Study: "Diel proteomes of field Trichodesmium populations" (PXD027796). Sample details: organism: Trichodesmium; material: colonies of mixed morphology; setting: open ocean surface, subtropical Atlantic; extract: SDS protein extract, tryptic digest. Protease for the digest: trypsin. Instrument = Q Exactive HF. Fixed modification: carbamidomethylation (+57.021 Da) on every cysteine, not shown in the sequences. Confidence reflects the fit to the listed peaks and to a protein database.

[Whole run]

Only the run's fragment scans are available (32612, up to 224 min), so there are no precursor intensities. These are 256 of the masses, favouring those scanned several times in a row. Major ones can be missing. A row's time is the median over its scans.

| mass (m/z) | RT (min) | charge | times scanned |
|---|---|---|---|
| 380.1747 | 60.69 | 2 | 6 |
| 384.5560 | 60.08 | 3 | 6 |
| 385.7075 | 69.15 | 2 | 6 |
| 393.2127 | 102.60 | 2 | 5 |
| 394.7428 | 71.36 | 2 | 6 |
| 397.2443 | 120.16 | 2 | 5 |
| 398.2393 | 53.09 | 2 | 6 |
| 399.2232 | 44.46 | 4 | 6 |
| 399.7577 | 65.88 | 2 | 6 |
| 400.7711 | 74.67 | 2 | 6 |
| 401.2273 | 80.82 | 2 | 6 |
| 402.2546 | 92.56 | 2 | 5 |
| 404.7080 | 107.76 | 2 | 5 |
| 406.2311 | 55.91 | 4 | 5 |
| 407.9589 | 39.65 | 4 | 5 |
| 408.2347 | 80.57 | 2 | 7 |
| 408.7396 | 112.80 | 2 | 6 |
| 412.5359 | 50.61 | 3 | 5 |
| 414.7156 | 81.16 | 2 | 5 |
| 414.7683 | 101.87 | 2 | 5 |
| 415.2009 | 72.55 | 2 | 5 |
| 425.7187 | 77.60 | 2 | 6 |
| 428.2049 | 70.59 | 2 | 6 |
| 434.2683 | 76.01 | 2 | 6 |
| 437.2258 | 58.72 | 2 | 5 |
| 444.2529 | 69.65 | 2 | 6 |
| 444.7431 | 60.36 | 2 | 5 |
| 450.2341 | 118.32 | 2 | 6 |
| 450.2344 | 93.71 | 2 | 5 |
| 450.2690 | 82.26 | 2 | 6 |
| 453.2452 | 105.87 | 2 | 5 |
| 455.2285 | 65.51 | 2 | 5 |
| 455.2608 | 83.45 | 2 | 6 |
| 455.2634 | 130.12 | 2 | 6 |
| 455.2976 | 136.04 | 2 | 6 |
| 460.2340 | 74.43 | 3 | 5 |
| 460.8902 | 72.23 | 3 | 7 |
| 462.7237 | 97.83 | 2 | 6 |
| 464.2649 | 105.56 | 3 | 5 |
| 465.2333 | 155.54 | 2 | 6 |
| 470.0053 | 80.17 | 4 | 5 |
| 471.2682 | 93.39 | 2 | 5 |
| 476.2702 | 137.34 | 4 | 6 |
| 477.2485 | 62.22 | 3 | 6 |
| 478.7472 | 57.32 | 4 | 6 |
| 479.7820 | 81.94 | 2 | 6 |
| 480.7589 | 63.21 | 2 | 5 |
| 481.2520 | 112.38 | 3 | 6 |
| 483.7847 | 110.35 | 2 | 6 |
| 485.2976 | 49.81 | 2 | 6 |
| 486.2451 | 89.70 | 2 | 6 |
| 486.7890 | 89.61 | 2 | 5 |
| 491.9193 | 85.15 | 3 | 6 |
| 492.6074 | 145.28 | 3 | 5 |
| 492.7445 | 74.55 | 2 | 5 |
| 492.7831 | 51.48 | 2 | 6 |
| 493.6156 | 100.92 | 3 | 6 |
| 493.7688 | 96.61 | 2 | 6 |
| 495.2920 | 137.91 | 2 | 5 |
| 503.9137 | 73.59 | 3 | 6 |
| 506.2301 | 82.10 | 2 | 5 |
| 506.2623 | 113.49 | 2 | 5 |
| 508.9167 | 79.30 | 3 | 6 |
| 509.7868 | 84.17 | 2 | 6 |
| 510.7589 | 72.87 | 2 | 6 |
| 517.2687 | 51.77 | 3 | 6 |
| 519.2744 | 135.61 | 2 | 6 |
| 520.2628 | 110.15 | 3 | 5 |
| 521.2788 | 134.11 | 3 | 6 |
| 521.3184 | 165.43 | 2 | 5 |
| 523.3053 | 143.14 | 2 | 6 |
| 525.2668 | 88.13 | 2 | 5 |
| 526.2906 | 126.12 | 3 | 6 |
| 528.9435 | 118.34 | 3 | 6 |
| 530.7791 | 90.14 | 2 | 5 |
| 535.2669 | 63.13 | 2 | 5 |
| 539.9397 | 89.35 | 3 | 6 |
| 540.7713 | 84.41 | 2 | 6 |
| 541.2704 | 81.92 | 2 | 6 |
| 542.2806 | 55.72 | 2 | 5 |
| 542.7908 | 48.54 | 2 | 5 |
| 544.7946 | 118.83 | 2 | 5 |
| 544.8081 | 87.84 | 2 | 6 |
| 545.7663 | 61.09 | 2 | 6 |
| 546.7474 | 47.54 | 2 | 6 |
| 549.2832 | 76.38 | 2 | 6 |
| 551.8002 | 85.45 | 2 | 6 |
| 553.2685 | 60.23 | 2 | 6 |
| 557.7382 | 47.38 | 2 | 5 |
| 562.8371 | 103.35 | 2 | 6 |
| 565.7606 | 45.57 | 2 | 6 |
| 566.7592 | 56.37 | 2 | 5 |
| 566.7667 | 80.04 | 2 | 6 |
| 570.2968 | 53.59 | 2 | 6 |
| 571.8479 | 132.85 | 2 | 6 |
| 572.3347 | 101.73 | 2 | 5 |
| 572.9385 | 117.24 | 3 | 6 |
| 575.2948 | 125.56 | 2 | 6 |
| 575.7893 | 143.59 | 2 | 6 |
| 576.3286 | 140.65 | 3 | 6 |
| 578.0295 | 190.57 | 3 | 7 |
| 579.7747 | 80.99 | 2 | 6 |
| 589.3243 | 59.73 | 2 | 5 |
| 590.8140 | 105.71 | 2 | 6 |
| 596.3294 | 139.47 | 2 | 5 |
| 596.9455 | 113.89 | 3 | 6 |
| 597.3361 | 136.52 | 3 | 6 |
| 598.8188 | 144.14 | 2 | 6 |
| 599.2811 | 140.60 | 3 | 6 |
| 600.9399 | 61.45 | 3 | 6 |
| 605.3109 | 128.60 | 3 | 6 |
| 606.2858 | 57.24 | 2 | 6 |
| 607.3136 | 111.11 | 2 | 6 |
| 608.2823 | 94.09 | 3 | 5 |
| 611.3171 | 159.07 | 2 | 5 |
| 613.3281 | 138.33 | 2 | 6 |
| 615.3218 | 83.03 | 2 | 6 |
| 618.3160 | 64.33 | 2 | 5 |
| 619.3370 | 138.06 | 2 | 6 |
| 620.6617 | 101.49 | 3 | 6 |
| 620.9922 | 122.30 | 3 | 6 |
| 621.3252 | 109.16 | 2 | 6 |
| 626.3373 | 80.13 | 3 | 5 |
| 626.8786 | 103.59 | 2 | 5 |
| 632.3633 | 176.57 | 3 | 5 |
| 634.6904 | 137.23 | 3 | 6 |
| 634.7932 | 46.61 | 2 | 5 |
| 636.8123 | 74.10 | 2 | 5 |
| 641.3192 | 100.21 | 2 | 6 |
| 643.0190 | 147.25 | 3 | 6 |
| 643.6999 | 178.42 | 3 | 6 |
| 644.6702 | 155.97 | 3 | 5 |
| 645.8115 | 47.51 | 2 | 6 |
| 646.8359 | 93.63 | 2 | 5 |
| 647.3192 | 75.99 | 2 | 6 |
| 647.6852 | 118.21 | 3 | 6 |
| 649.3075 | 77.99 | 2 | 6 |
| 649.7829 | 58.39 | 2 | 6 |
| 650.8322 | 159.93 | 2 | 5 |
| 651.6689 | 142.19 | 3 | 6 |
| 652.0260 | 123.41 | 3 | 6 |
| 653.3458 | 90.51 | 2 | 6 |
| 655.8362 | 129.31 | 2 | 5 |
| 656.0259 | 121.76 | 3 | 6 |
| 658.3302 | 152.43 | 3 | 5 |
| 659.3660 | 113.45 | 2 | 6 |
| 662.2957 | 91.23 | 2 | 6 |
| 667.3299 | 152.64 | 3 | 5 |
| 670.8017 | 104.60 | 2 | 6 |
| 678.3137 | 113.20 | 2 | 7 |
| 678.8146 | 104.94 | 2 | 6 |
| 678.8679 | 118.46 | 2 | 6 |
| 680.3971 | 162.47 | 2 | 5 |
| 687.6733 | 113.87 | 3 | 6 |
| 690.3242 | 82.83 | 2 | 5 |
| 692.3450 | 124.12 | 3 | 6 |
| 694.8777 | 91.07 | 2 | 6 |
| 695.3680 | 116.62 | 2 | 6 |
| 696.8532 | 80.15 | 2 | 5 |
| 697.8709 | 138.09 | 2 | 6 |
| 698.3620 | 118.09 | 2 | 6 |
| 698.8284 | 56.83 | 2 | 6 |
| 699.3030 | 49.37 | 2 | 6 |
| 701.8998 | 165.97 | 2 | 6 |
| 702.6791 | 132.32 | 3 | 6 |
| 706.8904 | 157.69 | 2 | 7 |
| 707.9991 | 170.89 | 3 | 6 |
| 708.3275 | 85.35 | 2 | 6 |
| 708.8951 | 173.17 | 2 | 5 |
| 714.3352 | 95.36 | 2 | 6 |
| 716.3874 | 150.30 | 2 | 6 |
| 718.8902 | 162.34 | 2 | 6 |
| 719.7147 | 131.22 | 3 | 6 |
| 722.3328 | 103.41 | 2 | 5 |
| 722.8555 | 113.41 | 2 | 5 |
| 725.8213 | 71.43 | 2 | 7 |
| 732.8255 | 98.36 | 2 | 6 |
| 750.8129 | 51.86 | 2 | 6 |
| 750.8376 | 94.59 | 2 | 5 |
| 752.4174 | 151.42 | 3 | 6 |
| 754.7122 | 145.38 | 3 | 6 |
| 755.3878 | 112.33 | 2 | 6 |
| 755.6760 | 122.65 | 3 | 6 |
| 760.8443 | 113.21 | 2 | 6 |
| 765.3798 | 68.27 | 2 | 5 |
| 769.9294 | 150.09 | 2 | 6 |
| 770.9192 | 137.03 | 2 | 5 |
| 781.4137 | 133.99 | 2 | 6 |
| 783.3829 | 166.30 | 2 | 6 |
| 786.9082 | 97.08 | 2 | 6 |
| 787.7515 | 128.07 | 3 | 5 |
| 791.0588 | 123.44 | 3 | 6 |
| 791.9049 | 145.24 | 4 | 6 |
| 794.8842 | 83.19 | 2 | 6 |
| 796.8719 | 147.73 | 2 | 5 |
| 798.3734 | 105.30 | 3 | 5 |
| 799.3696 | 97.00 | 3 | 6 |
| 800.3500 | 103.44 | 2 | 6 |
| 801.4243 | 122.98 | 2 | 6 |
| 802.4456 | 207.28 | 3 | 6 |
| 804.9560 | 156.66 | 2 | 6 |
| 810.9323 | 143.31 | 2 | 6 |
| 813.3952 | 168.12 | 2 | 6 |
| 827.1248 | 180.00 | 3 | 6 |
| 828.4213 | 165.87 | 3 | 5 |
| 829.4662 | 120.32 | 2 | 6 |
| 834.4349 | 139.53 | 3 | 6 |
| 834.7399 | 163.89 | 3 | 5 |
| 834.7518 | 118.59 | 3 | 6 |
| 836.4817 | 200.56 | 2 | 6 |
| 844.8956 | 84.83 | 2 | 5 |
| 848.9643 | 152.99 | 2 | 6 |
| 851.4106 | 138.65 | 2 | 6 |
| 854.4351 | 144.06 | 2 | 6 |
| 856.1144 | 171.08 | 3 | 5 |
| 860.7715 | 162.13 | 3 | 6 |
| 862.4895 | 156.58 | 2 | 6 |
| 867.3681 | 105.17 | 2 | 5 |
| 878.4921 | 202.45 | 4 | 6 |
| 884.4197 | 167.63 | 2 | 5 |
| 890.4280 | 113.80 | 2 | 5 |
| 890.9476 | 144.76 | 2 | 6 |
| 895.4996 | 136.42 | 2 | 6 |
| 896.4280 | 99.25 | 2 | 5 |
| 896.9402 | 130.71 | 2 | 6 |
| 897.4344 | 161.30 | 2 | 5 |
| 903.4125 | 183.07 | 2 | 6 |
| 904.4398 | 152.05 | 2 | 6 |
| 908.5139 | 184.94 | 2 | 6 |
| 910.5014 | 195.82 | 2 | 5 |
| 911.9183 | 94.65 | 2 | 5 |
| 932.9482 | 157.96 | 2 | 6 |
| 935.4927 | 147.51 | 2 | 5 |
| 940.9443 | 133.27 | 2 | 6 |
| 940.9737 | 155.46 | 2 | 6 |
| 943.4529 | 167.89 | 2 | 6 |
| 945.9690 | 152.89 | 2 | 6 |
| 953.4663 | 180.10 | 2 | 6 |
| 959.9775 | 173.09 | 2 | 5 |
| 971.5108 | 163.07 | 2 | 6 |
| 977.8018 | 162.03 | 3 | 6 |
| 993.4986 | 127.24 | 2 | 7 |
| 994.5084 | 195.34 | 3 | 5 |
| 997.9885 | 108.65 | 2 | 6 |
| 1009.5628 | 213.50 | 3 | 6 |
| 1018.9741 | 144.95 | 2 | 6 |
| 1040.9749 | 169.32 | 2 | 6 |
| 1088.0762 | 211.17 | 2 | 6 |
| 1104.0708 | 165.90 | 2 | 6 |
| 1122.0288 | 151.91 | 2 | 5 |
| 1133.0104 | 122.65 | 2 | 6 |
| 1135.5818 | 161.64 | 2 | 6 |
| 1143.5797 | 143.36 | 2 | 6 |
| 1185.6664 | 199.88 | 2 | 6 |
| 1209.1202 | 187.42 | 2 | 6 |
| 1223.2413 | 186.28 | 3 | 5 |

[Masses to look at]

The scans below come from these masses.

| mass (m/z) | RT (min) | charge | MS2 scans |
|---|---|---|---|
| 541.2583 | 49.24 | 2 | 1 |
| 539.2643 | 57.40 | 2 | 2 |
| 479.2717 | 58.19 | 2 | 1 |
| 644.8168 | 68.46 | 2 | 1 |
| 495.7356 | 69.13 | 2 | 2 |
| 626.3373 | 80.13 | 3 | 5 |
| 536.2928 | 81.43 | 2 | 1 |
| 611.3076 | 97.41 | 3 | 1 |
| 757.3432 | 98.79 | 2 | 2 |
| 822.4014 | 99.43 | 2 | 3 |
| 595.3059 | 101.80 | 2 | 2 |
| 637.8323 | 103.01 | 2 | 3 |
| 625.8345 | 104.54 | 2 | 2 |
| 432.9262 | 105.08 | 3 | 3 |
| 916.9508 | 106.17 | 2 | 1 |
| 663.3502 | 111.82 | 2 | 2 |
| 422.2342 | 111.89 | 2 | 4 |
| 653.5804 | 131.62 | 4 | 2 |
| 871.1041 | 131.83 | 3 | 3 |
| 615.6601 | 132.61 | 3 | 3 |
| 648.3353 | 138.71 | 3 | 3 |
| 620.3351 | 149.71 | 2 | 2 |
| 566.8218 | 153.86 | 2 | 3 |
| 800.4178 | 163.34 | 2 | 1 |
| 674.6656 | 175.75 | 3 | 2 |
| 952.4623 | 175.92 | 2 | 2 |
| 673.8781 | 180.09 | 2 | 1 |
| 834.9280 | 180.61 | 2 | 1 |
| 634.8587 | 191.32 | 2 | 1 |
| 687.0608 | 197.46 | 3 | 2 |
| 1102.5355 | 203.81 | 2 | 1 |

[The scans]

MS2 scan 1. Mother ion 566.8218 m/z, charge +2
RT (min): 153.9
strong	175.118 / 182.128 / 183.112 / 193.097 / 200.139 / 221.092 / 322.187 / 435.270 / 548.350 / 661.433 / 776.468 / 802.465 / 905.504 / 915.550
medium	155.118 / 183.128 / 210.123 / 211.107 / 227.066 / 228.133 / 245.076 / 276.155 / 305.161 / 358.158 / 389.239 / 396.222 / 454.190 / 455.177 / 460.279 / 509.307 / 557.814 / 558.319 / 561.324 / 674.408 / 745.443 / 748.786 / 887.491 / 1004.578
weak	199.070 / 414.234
Fragment assignments: 905.504 y7; 661.433 y5; 548.350 y4; 200.139 a2; 435.270 y3; 776.468 y6; 322.187 y2; 175.118 y1; 455.177 b4-NH3; 245.076 int ED; 558.319 parent-NH3^2; 557.814 parent-H2O^2; 210.123 b2-H2O; 887.491 y7-H2O; 211.107 b2-NH3; 454.190 b4-H2O; 228.133 b2; 1004.578 y8; 358.158 int EDI; 227.066 int ED-H2O; 305.161 y2-NH3
Match: QVEDIIIFR (99%)

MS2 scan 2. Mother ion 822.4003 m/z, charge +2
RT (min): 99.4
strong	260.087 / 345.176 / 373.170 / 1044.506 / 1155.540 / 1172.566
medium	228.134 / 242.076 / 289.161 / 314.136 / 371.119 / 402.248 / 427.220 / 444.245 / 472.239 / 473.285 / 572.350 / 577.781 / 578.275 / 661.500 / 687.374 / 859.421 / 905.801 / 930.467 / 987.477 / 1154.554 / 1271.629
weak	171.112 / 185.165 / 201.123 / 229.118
Fragment assignments: 1044.506 y12; 1155.540 y13-NH3; 1172.566 y13; 260.087 b3; 373.170 b4; 345.176 a4; 859.421 y9; 242.076 b3-H2O; 987.477 y11; 572.350 y6; 687.374 y7; 472.239 b5; 444.245 a5; 930.467 y10; 289.161 y3; 1154.554 y13-H2O; 1271.629 y14; 577.781 y13-H2O^2; 473.285 y5; 402.248 y4; 578.275 y13-NH3^2; 228.134 int VQ; 229.118 int DL; 201.123 int DL-CO; 171.112 int VA
Match: GSDLVQGGAGDDVALGGR (99%)

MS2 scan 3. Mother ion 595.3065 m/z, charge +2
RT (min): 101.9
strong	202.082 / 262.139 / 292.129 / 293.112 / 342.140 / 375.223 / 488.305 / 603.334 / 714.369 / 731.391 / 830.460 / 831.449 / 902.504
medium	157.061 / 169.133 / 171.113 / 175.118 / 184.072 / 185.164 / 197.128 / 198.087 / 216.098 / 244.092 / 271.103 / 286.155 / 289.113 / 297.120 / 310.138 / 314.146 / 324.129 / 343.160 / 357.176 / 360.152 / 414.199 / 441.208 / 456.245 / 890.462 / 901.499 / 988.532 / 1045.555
Fragment assignments: 830.460 y7; 262.139 y2; 731.391 y6; 375.223 y3; 202.082 b3; 342.140 b5-H2O; 603.334 y5; 488.305 y4; 714.369 y6-NH3; 901.499 y8; 360.152 b5; 244.092 int QD; 271.103 b4-H2O; 988.532 y9; 198.087 int GSA-H2O; 357.176 int QDI; 456.245 int VQDI; 1045.555 y10; 414.199 int AVQD; 343.160 int VQD; 216.098 int GSA; 289.113 b4; 441.208 b6-H2O; 184.072 b3-H2O; 171.113 int AV
Match: SGGSAVQDIIDK (99%)

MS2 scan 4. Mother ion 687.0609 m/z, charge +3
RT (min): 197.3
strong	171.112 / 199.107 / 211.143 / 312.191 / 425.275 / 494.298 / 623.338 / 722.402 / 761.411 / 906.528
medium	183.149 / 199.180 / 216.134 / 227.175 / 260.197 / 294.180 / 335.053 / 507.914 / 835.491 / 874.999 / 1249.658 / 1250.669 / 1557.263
Fragment assignments: 312.191 b3; 906.528 y8; 722.402 y6; 171.112 a2; 425.275 b4; 623.338 y5; 494.298 y4; 211.143 int PL; 761.411 y14^2; 199.107 b2; 835.491 y7; 183.149 int PL-CO; 199.180 int LI-CO; 1250.669 y11 isotope; 1249.658 y11; 260.197 y2; 294.180 b3-H2O; 227.175 int LI; 216.134 int SK
Match: TPLIIGSKEDVALVESFIK (99%)

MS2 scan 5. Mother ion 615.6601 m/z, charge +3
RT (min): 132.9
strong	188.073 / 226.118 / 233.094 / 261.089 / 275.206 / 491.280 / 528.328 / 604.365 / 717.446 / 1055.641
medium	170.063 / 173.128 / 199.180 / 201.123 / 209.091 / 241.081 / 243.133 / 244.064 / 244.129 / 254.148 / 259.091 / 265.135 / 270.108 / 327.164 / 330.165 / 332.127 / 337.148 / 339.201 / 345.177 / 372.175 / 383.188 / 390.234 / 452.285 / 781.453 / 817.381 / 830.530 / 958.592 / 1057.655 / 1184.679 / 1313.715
Fragment assignments: 233.094 a2; 261.089 b2; 1055.641 y9; 226.118 int PQ; 717.446 y6; 275.206 y2; 491.280 y4; 604.365 y5; 528.328 y9^2; 173.128 int SL-CO; 339.201 int PQI; 1184.679 y10; 201.123 int SL; 830.530 y7; 243.133 int LE; 259.091 int EE; 332.127 b3; 390.234 y3; 372.175 int LEE; 1313.715 y11; 452.285 int PQIL; 330.165 int SLE; 345.177 int TDK; 958.592 y8; 241.081 int EE-H2O; 327.164 int TDK-H2O; 244.129 int DK
Match: MEASLEEPQILITDKK (99%)

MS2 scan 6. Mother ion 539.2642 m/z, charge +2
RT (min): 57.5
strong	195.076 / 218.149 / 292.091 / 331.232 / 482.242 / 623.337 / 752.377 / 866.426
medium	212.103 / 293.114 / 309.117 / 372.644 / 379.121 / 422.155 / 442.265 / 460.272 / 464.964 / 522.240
Fragment assignments: no assignments
Match: not identified

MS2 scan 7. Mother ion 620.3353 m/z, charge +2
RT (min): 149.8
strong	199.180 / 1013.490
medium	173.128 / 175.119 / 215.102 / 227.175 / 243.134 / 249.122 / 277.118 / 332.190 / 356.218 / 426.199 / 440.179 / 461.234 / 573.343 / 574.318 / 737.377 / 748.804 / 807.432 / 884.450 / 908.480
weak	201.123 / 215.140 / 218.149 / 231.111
Fragment assignments: 199.180 a2; 1013.490 y8; 227.175 b2; 461.234 y4; 884.450 y7; 574.318 y5; 737.377 y6; 332.190 y3; 243.134 int IE; 356.218 b3; 249.122 int EF-CO; 440.179 int EFY; 277.118 int EF; 908.480 b7; 218.149 y2; 215.140 int IE-CO; 201.123 y2-NH3
Match: LIEFYLENAK (99%)

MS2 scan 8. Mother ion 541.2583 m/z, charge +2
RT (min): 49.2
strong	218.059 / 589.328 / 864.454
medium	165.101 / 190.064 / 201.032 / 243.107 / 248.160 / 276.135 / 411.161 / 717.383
Fragment assignments: 589.328 y6; 218.059 b2; 864.454 y8; 248.160 y2; 717.383 y7; 190.064 a2; 243.107 int GAN; 276.135 int FQ
Match: GCFQGANVTK (90%)

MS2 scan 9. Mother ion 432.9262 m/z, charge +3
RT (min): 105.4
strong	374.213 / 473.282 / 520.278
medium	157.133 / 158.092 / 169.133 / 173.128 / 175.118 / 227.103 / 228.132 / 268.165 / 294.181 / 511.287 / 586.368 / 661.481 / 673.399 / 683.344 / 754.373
Fragment assignments: 473.282 y4; 374.213 y3; 673.399 y6; 268.165 int PVA; 175.118 y1; 511.287 b5; 227.103 b2-NH3; 586.368 y5; 158.092 y1-NH3; 228.132 int VQ
Match: DKPVALSIVQAR (98%)

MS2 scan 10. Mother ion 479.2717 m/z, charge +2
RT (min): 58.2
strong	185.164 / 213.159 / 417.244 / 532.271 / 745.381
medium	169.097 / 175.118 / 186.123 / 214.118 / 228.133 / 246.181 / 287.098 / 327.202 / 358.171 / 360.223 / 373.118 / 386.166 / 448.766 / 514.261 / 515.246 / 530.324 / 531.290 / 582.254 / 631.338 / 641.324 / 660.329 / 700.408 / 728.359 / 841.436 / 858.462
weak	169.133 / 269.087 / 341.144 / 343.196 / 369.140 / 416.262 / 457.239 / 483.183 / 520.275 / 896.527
Fragment assignments: 185.164 a2; 532.271 y5; 745.381 y7; 417.244 y4; 213.159 b2; 631.338 y6; 287.098 int N(+0.98)GN; 186.123 int NV-CO; 728.359 y7-NH3; 327.202 b3; 858.462 y8; 228.133 int LN; 386.166 int NVN(+0.98)G; 515.246 y5-NH3; 360.223 y3; 246.181 y2; 214.118 int NV; 841.436 y8-NH3; 343.196 y3-NH3
Match: VLNVN(+0.98)GNVK (99%)

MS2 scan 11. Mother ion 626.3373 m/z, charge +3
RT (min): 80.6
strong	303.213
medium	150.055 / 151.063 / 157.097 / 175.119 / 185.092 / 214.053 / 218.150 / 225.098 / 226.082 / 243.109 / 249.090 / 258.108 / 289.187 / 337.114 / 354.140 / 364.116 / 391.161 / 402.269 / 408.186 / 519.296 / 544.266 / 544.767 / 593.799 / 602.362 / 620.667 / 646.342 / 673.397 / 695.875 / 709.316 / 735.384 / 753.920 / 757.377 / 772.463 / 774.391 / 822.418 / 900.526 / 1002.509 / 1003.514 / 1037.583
Fragment assignments: no assignments
Match: unknown

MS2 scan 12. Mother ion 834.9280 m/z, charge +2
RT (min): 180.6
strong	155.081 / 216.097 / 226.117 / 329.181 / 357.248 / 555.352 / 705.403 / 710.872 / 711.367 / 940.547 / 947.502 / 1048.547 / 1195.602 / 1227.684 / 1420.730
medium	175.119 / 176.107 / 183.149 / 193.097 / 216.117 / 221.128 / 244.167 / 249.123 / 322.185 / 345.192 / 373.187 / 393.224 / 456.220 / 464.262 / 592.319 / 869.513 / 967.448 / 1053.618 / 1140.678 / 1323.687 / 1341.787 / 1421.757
Fragment assignments: 1048.547 y9; 226.117 int PGA; 711.367 y13^2 isotope; 710.872 y13^2; 947.502 y8; 705.403 y6; 1420.730 y13; 1323.687 y12; 464.262 y4; 221.128 a2; 175.119 y1; 592.319 y5; 373.187 int PGAF; 456.220 b5-H2O; 393.224 y3; 249.123 b2; 322.185 y2
Match: FTPGAFTNQIQAAFR (99%)

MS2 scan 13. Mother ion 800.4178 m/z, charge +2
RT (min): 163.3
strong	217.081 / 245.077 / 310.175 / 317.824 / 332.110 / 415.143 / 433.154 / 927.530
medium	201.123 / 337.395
Fragment assignments: 217.081 b2; 332.110 b3; 415.143 b4-H2O; 433.154 b4; 310.175 y2
Match: TDDTLQLDKLFYK (90%)

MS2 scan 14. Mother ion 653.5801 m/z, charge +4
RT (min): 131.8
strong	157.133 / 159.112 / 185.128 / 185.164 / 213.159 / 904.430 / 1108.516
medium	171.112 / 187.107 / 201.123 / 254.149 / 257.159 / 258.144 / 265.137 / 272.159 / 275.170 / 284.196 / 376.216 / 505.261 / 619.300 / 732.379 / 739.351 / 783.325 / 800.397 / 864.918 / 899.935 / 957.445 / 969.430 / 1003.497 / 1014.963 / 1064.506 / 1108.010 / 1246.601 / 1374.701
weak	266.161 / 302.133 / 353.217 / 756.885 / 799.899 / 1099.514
Fragment assignments: 185.164 a2; 157.133 int IA-CO; 213.159 b2; 185.128 int IA; 1108.516 y20^2 isotope; 904.430 y8; 159.112 int SV-CO; 1246.601 y11; 1108.010 y20^2; 284.196 b3; 1014.963 y18^2; 272.159 int ALS; 254.149 int ALS-H2O; 376.216 y3; 619.300 y5; 187.107 int SV; 732.379 y6; 1003.497 y9; 957.445 y17^2; 258.144 y2-NH3; 1064.506 y19^2; 800.397 y22^3; 899.935 y16^2; 201.123 int LS; 275.170 y2; 1374.701 y12; 505.261 y4; 257.159 y2-H2O; 302.133 int SVD; 799.899 y14^2; 266.161 int HK; 1099.514 y20-NH3^2
Match: VIALSVDDAESHKGWVGDINETQK (99%)

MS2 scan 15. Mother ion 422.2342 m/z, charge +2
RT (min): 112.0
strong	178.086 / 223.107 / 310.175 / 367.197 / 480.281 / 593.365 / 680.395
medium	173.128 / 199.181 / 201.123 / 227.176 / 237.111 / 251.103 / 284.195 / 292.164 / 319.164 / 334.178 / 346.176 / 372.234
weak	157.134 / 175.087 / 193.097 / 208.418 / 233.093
Fragment assignments: 367.197 y3; 680.395 y6; 480.281 y4; 223.107 a2; 593.365 y5; 310.175 y2; 173.128 int SI-CO; 251.103 b2; 199.181 int IL-CO; 201.123 int SI; 284.195 int ILG; 227.176 int IL; 346.176 b3-H2O; 334.178 int LGY; 292.164 y2-H2O; 233.093 b2-H2O
Match: YSILGYK (99%)

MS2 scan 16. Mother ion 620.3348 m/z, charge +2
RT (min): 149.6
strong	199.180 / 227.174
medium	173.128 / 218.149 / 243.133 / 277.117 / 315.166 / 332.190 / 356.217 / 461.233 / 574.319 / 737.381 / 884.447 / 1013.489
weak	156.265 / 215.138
Same precursor as scan 7 and at about the same time. Recurring here: that scan's b3, y2, y3, y4, y5, y6, y7 and y8.
Fragment assignments: 199.180 a2; 227.174 b2; 1013.489 y8; 737.381 y6; 574.319 y5; 461.233 y4; 332.190 y3; 884.447 y7; 277.117 int EF; 356.217 b3; 243.133 int IE; 218.149 y2; 315.166 y3-NH3; 215.138 int IE-CO
Match: LIEFYLENAK (99%)

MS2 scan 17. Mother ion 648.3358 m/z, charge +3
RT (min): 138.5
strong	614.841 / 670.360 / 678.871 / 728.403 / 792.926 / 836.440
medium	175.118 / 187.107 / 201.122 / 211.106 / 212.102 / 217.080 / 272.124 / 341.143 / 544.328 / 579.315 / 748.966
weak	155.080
Fragment assignments: no assignments
Match: unknown

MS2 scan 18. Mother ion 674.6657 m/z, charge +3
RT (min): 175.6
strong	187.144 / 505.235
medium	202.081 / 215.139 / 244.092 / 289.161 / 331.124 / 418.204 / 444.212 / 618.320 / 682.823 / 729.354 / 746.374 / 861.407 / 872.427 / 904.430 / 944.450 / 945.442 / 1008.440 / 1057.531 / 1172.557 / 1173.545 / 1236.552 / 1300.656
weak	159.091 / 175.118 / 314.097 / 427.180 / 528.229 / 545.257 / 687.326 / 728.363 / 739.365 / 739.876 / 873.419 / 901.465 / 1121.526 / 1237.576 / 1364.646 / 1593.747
Fragment assignments: 505.235 y5; 331.124 int SEGG; 618.320 y6; 289.161 y3; 861.407 y8; 746.374 y7; 1236.552 y11; 729.354 y7-NH3; 1172.557 y11-CH4SO; 418.204 y4; 682.823 y12^2; 1008.440 y9; 244.092 int EGG; 1057.531 y10-CH4SO; 1364.646 y12; 1121.526 y10; 901.465 b8; 739.365 y13^2; 175.118 y1; 545.257 b5; 728.363 y7-H2O; 528.229 b5-NH3
Match: NLSTEIKDIM(+15.99)DQISEGGR (98%)

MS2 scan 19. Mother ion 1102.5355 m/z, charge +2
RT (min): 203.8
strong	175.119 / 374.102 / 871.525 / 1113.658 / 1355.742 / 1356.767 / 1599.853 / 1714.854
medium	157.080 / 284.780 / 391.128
Fragment assignments: 1113.658 y9; 374.102 b3-NH3; 871.525 y7; 1599.853 y13; 175.119 y1; 391.128 b3
Match: QDM(+15.99)VDDEELLELVELE(+14.02)VR (20%) / QDM(+15.99)VDDEELLELVE(+14.02)LEVR (20%) / none of these (60%)
These differ only in where the modification sits.

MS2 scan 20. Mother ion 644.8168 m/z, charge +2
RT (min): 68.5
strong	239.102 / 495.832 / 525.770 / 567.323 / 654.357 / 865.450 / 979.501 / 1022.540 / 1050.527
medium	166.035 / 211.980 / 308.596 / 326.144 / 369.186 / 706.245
Fragment assignments: 1022.540 a11; 1050.527 b11; 654.357 b6; 239.102 y2; 979.501 b10; 567.323 b5; 525.770 b11^2; 865.450 b9; 326.144 int PGGN; 369.186 b3
Match: RPDVVSPGGNAYG (99%)

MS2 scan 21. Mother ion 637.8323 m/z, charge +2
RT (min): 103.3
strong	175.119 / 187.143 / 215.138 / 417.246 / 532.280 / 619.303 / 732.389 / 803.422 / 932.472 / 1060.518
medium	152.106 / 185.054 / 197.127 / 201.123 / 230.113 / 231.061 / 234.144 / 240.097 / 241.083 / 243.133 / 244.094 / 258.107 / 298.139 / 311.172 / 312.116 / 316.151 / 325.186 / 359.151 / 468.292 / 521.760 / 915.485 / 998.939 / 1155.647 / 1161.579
Fragment assignments: no assignments
Match: unassigned

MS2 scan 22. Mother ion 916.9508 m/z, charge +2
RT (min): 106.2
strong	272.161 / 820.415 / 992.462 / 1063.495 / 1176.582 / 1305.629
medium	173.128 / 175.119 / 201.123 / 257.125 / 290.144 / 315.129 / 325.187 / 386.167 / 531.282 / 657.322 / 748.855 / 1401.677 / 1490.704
Fragment assignments: 1063.495 y10; 992.462 y9; 1176.582 y11; 272.161 b3; 1305.629 y12; 820.415 y7; 201.123 b2; 657.322 b7; 173.128 a2; 1490.704 y14; 325.187 b4-H2O; 386.167 int AGQE; 315.129 int GQE; 257.125 int AGQ
Match: SLAAGQEIAGDTS(+27.99)TLQDK (15%) / SLAAGQEIAGDTST(+27.99)LQDK (10%) / SLAAGQEIAGDT(+27.99)STLQDK (10%) / none of these (65%)
These differ only in where the modification sits.

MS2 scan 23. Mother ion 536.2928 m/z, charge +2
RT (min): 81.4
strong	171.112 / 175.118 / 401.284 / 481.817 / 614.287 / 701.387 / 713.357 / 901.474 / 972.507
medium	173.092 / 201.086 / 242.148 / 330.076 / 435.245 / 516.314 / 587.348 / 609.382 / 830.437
Fragment assignments: no assignments
Match: none found

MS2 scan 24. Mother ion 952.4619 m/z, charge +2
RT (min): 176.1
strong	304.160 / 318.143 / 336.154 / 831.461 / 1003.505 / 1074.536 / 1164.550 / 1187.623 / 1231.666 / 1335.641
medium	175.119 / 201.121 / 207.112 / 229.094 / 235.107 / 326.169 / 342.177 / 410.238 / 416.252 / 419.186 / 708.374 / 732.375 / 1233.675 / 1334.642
Fragment assignments: no assignments
Match: no peptide assigned

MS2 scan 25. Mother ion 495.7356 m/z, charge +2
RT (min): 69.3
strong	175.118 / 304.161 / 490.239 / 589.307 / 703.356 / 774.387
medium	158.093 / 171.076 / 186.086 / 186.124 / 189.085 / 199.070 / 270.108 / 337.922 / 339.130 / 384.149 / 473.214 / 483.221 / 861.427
Fragment assignments: 490.239 y3; 175.118 y1; 589.307 y4; 304.161 y2; 703.356 y5; 774.387 y6; 473.214 y3-NH3; 384.149 b4-H2O; 270.108 b3-H2O; 861.427 y7; 186.086 int AN; 483.221 b5-H2O; 199.070 b2-H2O; 158.093 y1-NH3; 189.085 a2
Match: ESANVWER (99%)

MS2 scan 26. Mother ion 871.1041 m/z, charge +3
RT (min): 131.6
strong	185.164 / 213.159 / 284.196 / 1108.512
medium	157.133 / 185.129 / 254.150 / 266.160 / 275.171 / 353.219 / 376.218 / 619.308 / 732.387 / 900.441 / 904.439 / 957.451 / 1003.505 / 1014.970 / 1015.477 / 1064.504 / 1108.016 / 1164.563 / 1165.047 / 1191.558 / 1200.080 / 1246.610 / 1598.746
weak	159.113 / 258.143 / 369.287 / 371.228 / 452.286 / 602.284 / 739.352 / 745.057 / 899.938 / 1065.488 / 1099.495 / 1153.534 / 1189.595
The same neutral mass as scan 14, at another charge and at about the same time. Shared peaks include scan 14's y8, y9, y11, y16^2, y17^2, y18^2, y19^2 and y20^2.
Fragment assignments: 185.164 a2; 213.159 b2; 284.196 b3; 1200.080 y22^2; 1246.610 y11; 904.439 y8; 1108.016 y20^2; 732.387 y6; 376.218 y3; 185.129 int IA; 157.133 int IA-CO; 619.308 y5; 1003.505 y9; 1064.504 y19^2; 957.451 y17^2; 900.441 y16^2 isotope; 1191.558 y22-NH3^2; 1164.563 y21^2; 266.160 int HK; 275.171 y2; 1014.970 y18^2; 1189.595 y10; 258.143 y2-NH3; 1099.495 y20-NH3^2; 899.938 y16^2; 602.284 y5-NH3; 371.228 int ALSV
Match: VIALSVDDAESHKGWVGDINETQK (99%)

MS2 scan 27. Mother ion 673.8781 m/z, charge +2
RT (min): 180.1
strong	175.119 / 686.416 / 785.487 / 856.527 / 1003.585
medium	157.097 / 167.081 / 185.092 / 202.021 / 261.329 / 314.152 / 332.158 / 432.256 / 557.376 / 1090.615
Fragment assignments: 686.416 y6; 856.527 y8; 785.487 y7; 1003.585 y9; 175.119 y1; 185.092 int SP; 1090.615 y10; 314.152 int PSF-H2O; 557.376 y5; 157.097 int SP-CO; 167.081 int SP-H2O; 332.158 int PSF
Match: ASPSFAVEVLGLR at M+1 (99%)

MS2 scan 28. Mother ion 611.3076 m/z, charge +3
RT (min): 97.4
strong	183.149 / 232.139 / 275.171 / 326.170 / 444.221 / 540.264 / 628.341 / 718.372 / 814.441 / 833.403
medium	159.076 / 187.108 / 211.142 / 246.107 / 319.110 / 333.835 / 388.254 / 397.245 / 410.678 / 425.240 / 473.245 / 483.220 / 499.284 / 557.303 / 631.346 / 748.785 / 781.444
Fragment assignments: 326.170 int IDP; 628.341 y6; 444.221 b4; 232.139 y2; 557.303 y5
Match: LLCGECLGELGAIDPGR at M+2 (55%) / none of these (45%)

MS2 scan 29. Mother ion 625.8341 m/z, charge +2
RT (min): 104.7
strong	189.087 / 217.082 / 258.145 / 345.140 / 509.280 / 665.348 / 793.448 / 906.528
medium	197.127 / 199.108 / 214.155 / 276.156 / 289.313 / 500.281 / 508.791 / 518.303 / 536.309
Fragment assignments: 793.448 y6; 345.140 b3; 189.087 a2; 217.082 b2; 665.348 y5; 906.528 y7; 509.280 y8-NH3^2; 258.145 y2-H2O; 508.791 y8-H2O^2; 536.309 y4; 276.156 y2; 518.303 y4-H2O
Match: SEQIKELFEK (80%) / SEQIKEIFEK (15%)
I/L variants: identical fragment masses.

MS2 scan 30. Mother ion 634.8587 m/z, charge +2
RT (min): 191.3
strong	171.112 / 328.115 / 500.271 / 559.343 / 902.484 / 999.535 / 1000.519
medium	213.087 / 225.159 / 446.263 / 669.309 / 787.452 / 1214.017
Fragment assignments: 171.112 b2; 999.535 y9; 328.115 int PDD; 500.271 y9^2; 902.484 y8; 559.343 y5; 669.309 int PDDILD; 446.263 y4; 787.452 y7; 213.087 int PD
Match: GIVPDDILDALK (99%)

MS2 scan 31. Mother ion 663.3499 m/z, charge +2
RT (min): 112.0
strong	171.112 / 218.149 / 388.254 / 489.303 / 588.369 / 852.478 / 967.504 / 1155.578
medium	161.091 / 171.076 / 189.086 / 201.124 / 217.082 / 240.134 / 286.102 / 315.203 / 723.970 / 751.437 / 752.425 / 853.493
Fragment assignments: 171.112 b2; 1155.578 y11; 489.303 y5; 588.369 y6; 852.478 y8; 218.149 y2; 967.504 y9; 388.254 y4; 189.086 int ST; 751.437 y7; 217.082 int TD; 240.134 b3-H2O; 171.076 int ST-H2O; 201.124 y2-NH3; 161.091 int ST-CO
Match: GISTDTYVTGLAK (99%)

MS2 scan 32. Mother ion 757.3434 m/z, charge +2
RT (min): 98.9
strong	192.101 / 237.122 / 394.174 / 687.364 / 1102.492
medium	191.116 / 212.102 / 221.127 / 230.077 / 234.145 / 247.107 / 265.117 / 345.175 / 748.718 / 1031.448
Fragment assignments: 687.364 y6; 237.122 a2; 394.174 b3-H2O; 1102.492 y10; 234.145 y2; 1031.448 y9; 247.107 b2-H2O; 265.117 b2; 230.077 int DN; 345.175 y3-H2O; 212.102 int PN
Match: YTFADNDPNLESK (90%)

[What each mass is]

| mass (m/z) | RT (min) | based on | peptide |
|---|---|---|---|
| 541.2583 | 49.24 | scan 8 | GCFQGANVTK |
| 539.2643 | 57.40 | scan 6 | unassigned |
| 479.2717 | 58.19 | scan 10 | VLNVN(+0.98)GNVK |
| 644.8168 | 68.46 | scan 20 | RPDVVSPGGNAYG |
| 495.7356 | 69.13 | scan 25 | ESANVWER |
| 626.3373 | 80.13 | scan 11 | unassigned |
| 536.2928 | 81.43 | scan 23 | unassigned |
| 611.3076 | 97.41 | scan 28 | LLCGECLGELGAIDPGR at M+2 (uncertain) |
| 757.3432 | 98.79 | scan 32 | YTFADNDPNLESK |
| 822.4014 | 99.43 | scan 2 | GSDLVQGGAGDDVALGGR |
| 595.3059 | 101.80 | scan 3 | SGGSAVQDIIDK |
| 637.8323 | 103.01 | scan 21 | unassigned |
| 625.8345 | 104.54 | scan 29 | SEQIKELFEK (I or L uncertain) |
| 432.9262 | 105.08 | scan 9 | DKPVALSIVQAR |
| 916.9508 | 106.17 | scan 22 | SLAAGQEIAGDTS(+27.99)TLQDK (only a guess) |
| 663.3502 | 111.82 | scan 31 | GISTDTYVTGLAK |
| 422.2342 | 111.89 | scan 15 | YSILGYK |
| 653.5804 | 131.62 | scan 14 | VIALSVDDAESHKGWVGDINETQK |
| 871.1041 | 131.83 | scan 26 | VIALSVDDAESHKGWVGDINETQK |
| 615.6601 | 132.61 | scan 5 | MEASLEEPQILITDKK |
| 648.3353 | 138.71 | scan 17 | unassigned |
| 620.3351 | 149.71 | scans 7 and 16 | LIEFYLENAK |
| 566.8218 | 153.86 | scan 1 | QVEDIIIFR |
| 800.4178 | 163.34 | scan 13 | TDDTLQLDKLFYK |
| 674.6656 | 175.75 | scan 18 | NLSTEIKDIM(+15.99)DQISEGGR |
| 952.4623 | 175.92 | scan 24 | unassigned |
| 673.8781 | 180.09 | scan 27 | ASPSFAVEVLGLR at M+1 |
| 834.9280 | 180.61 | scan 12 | FTPGAFTNQIQAAFR |
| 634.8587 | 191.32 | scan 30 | GIVPDDILDALK |
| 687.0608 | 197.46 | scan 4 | TPLIIGSKEDVALVESFIK |
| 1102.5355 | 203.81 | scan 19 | QDM(+15.99)VDDEELLELVELE(+14.02)VR (only a guess) |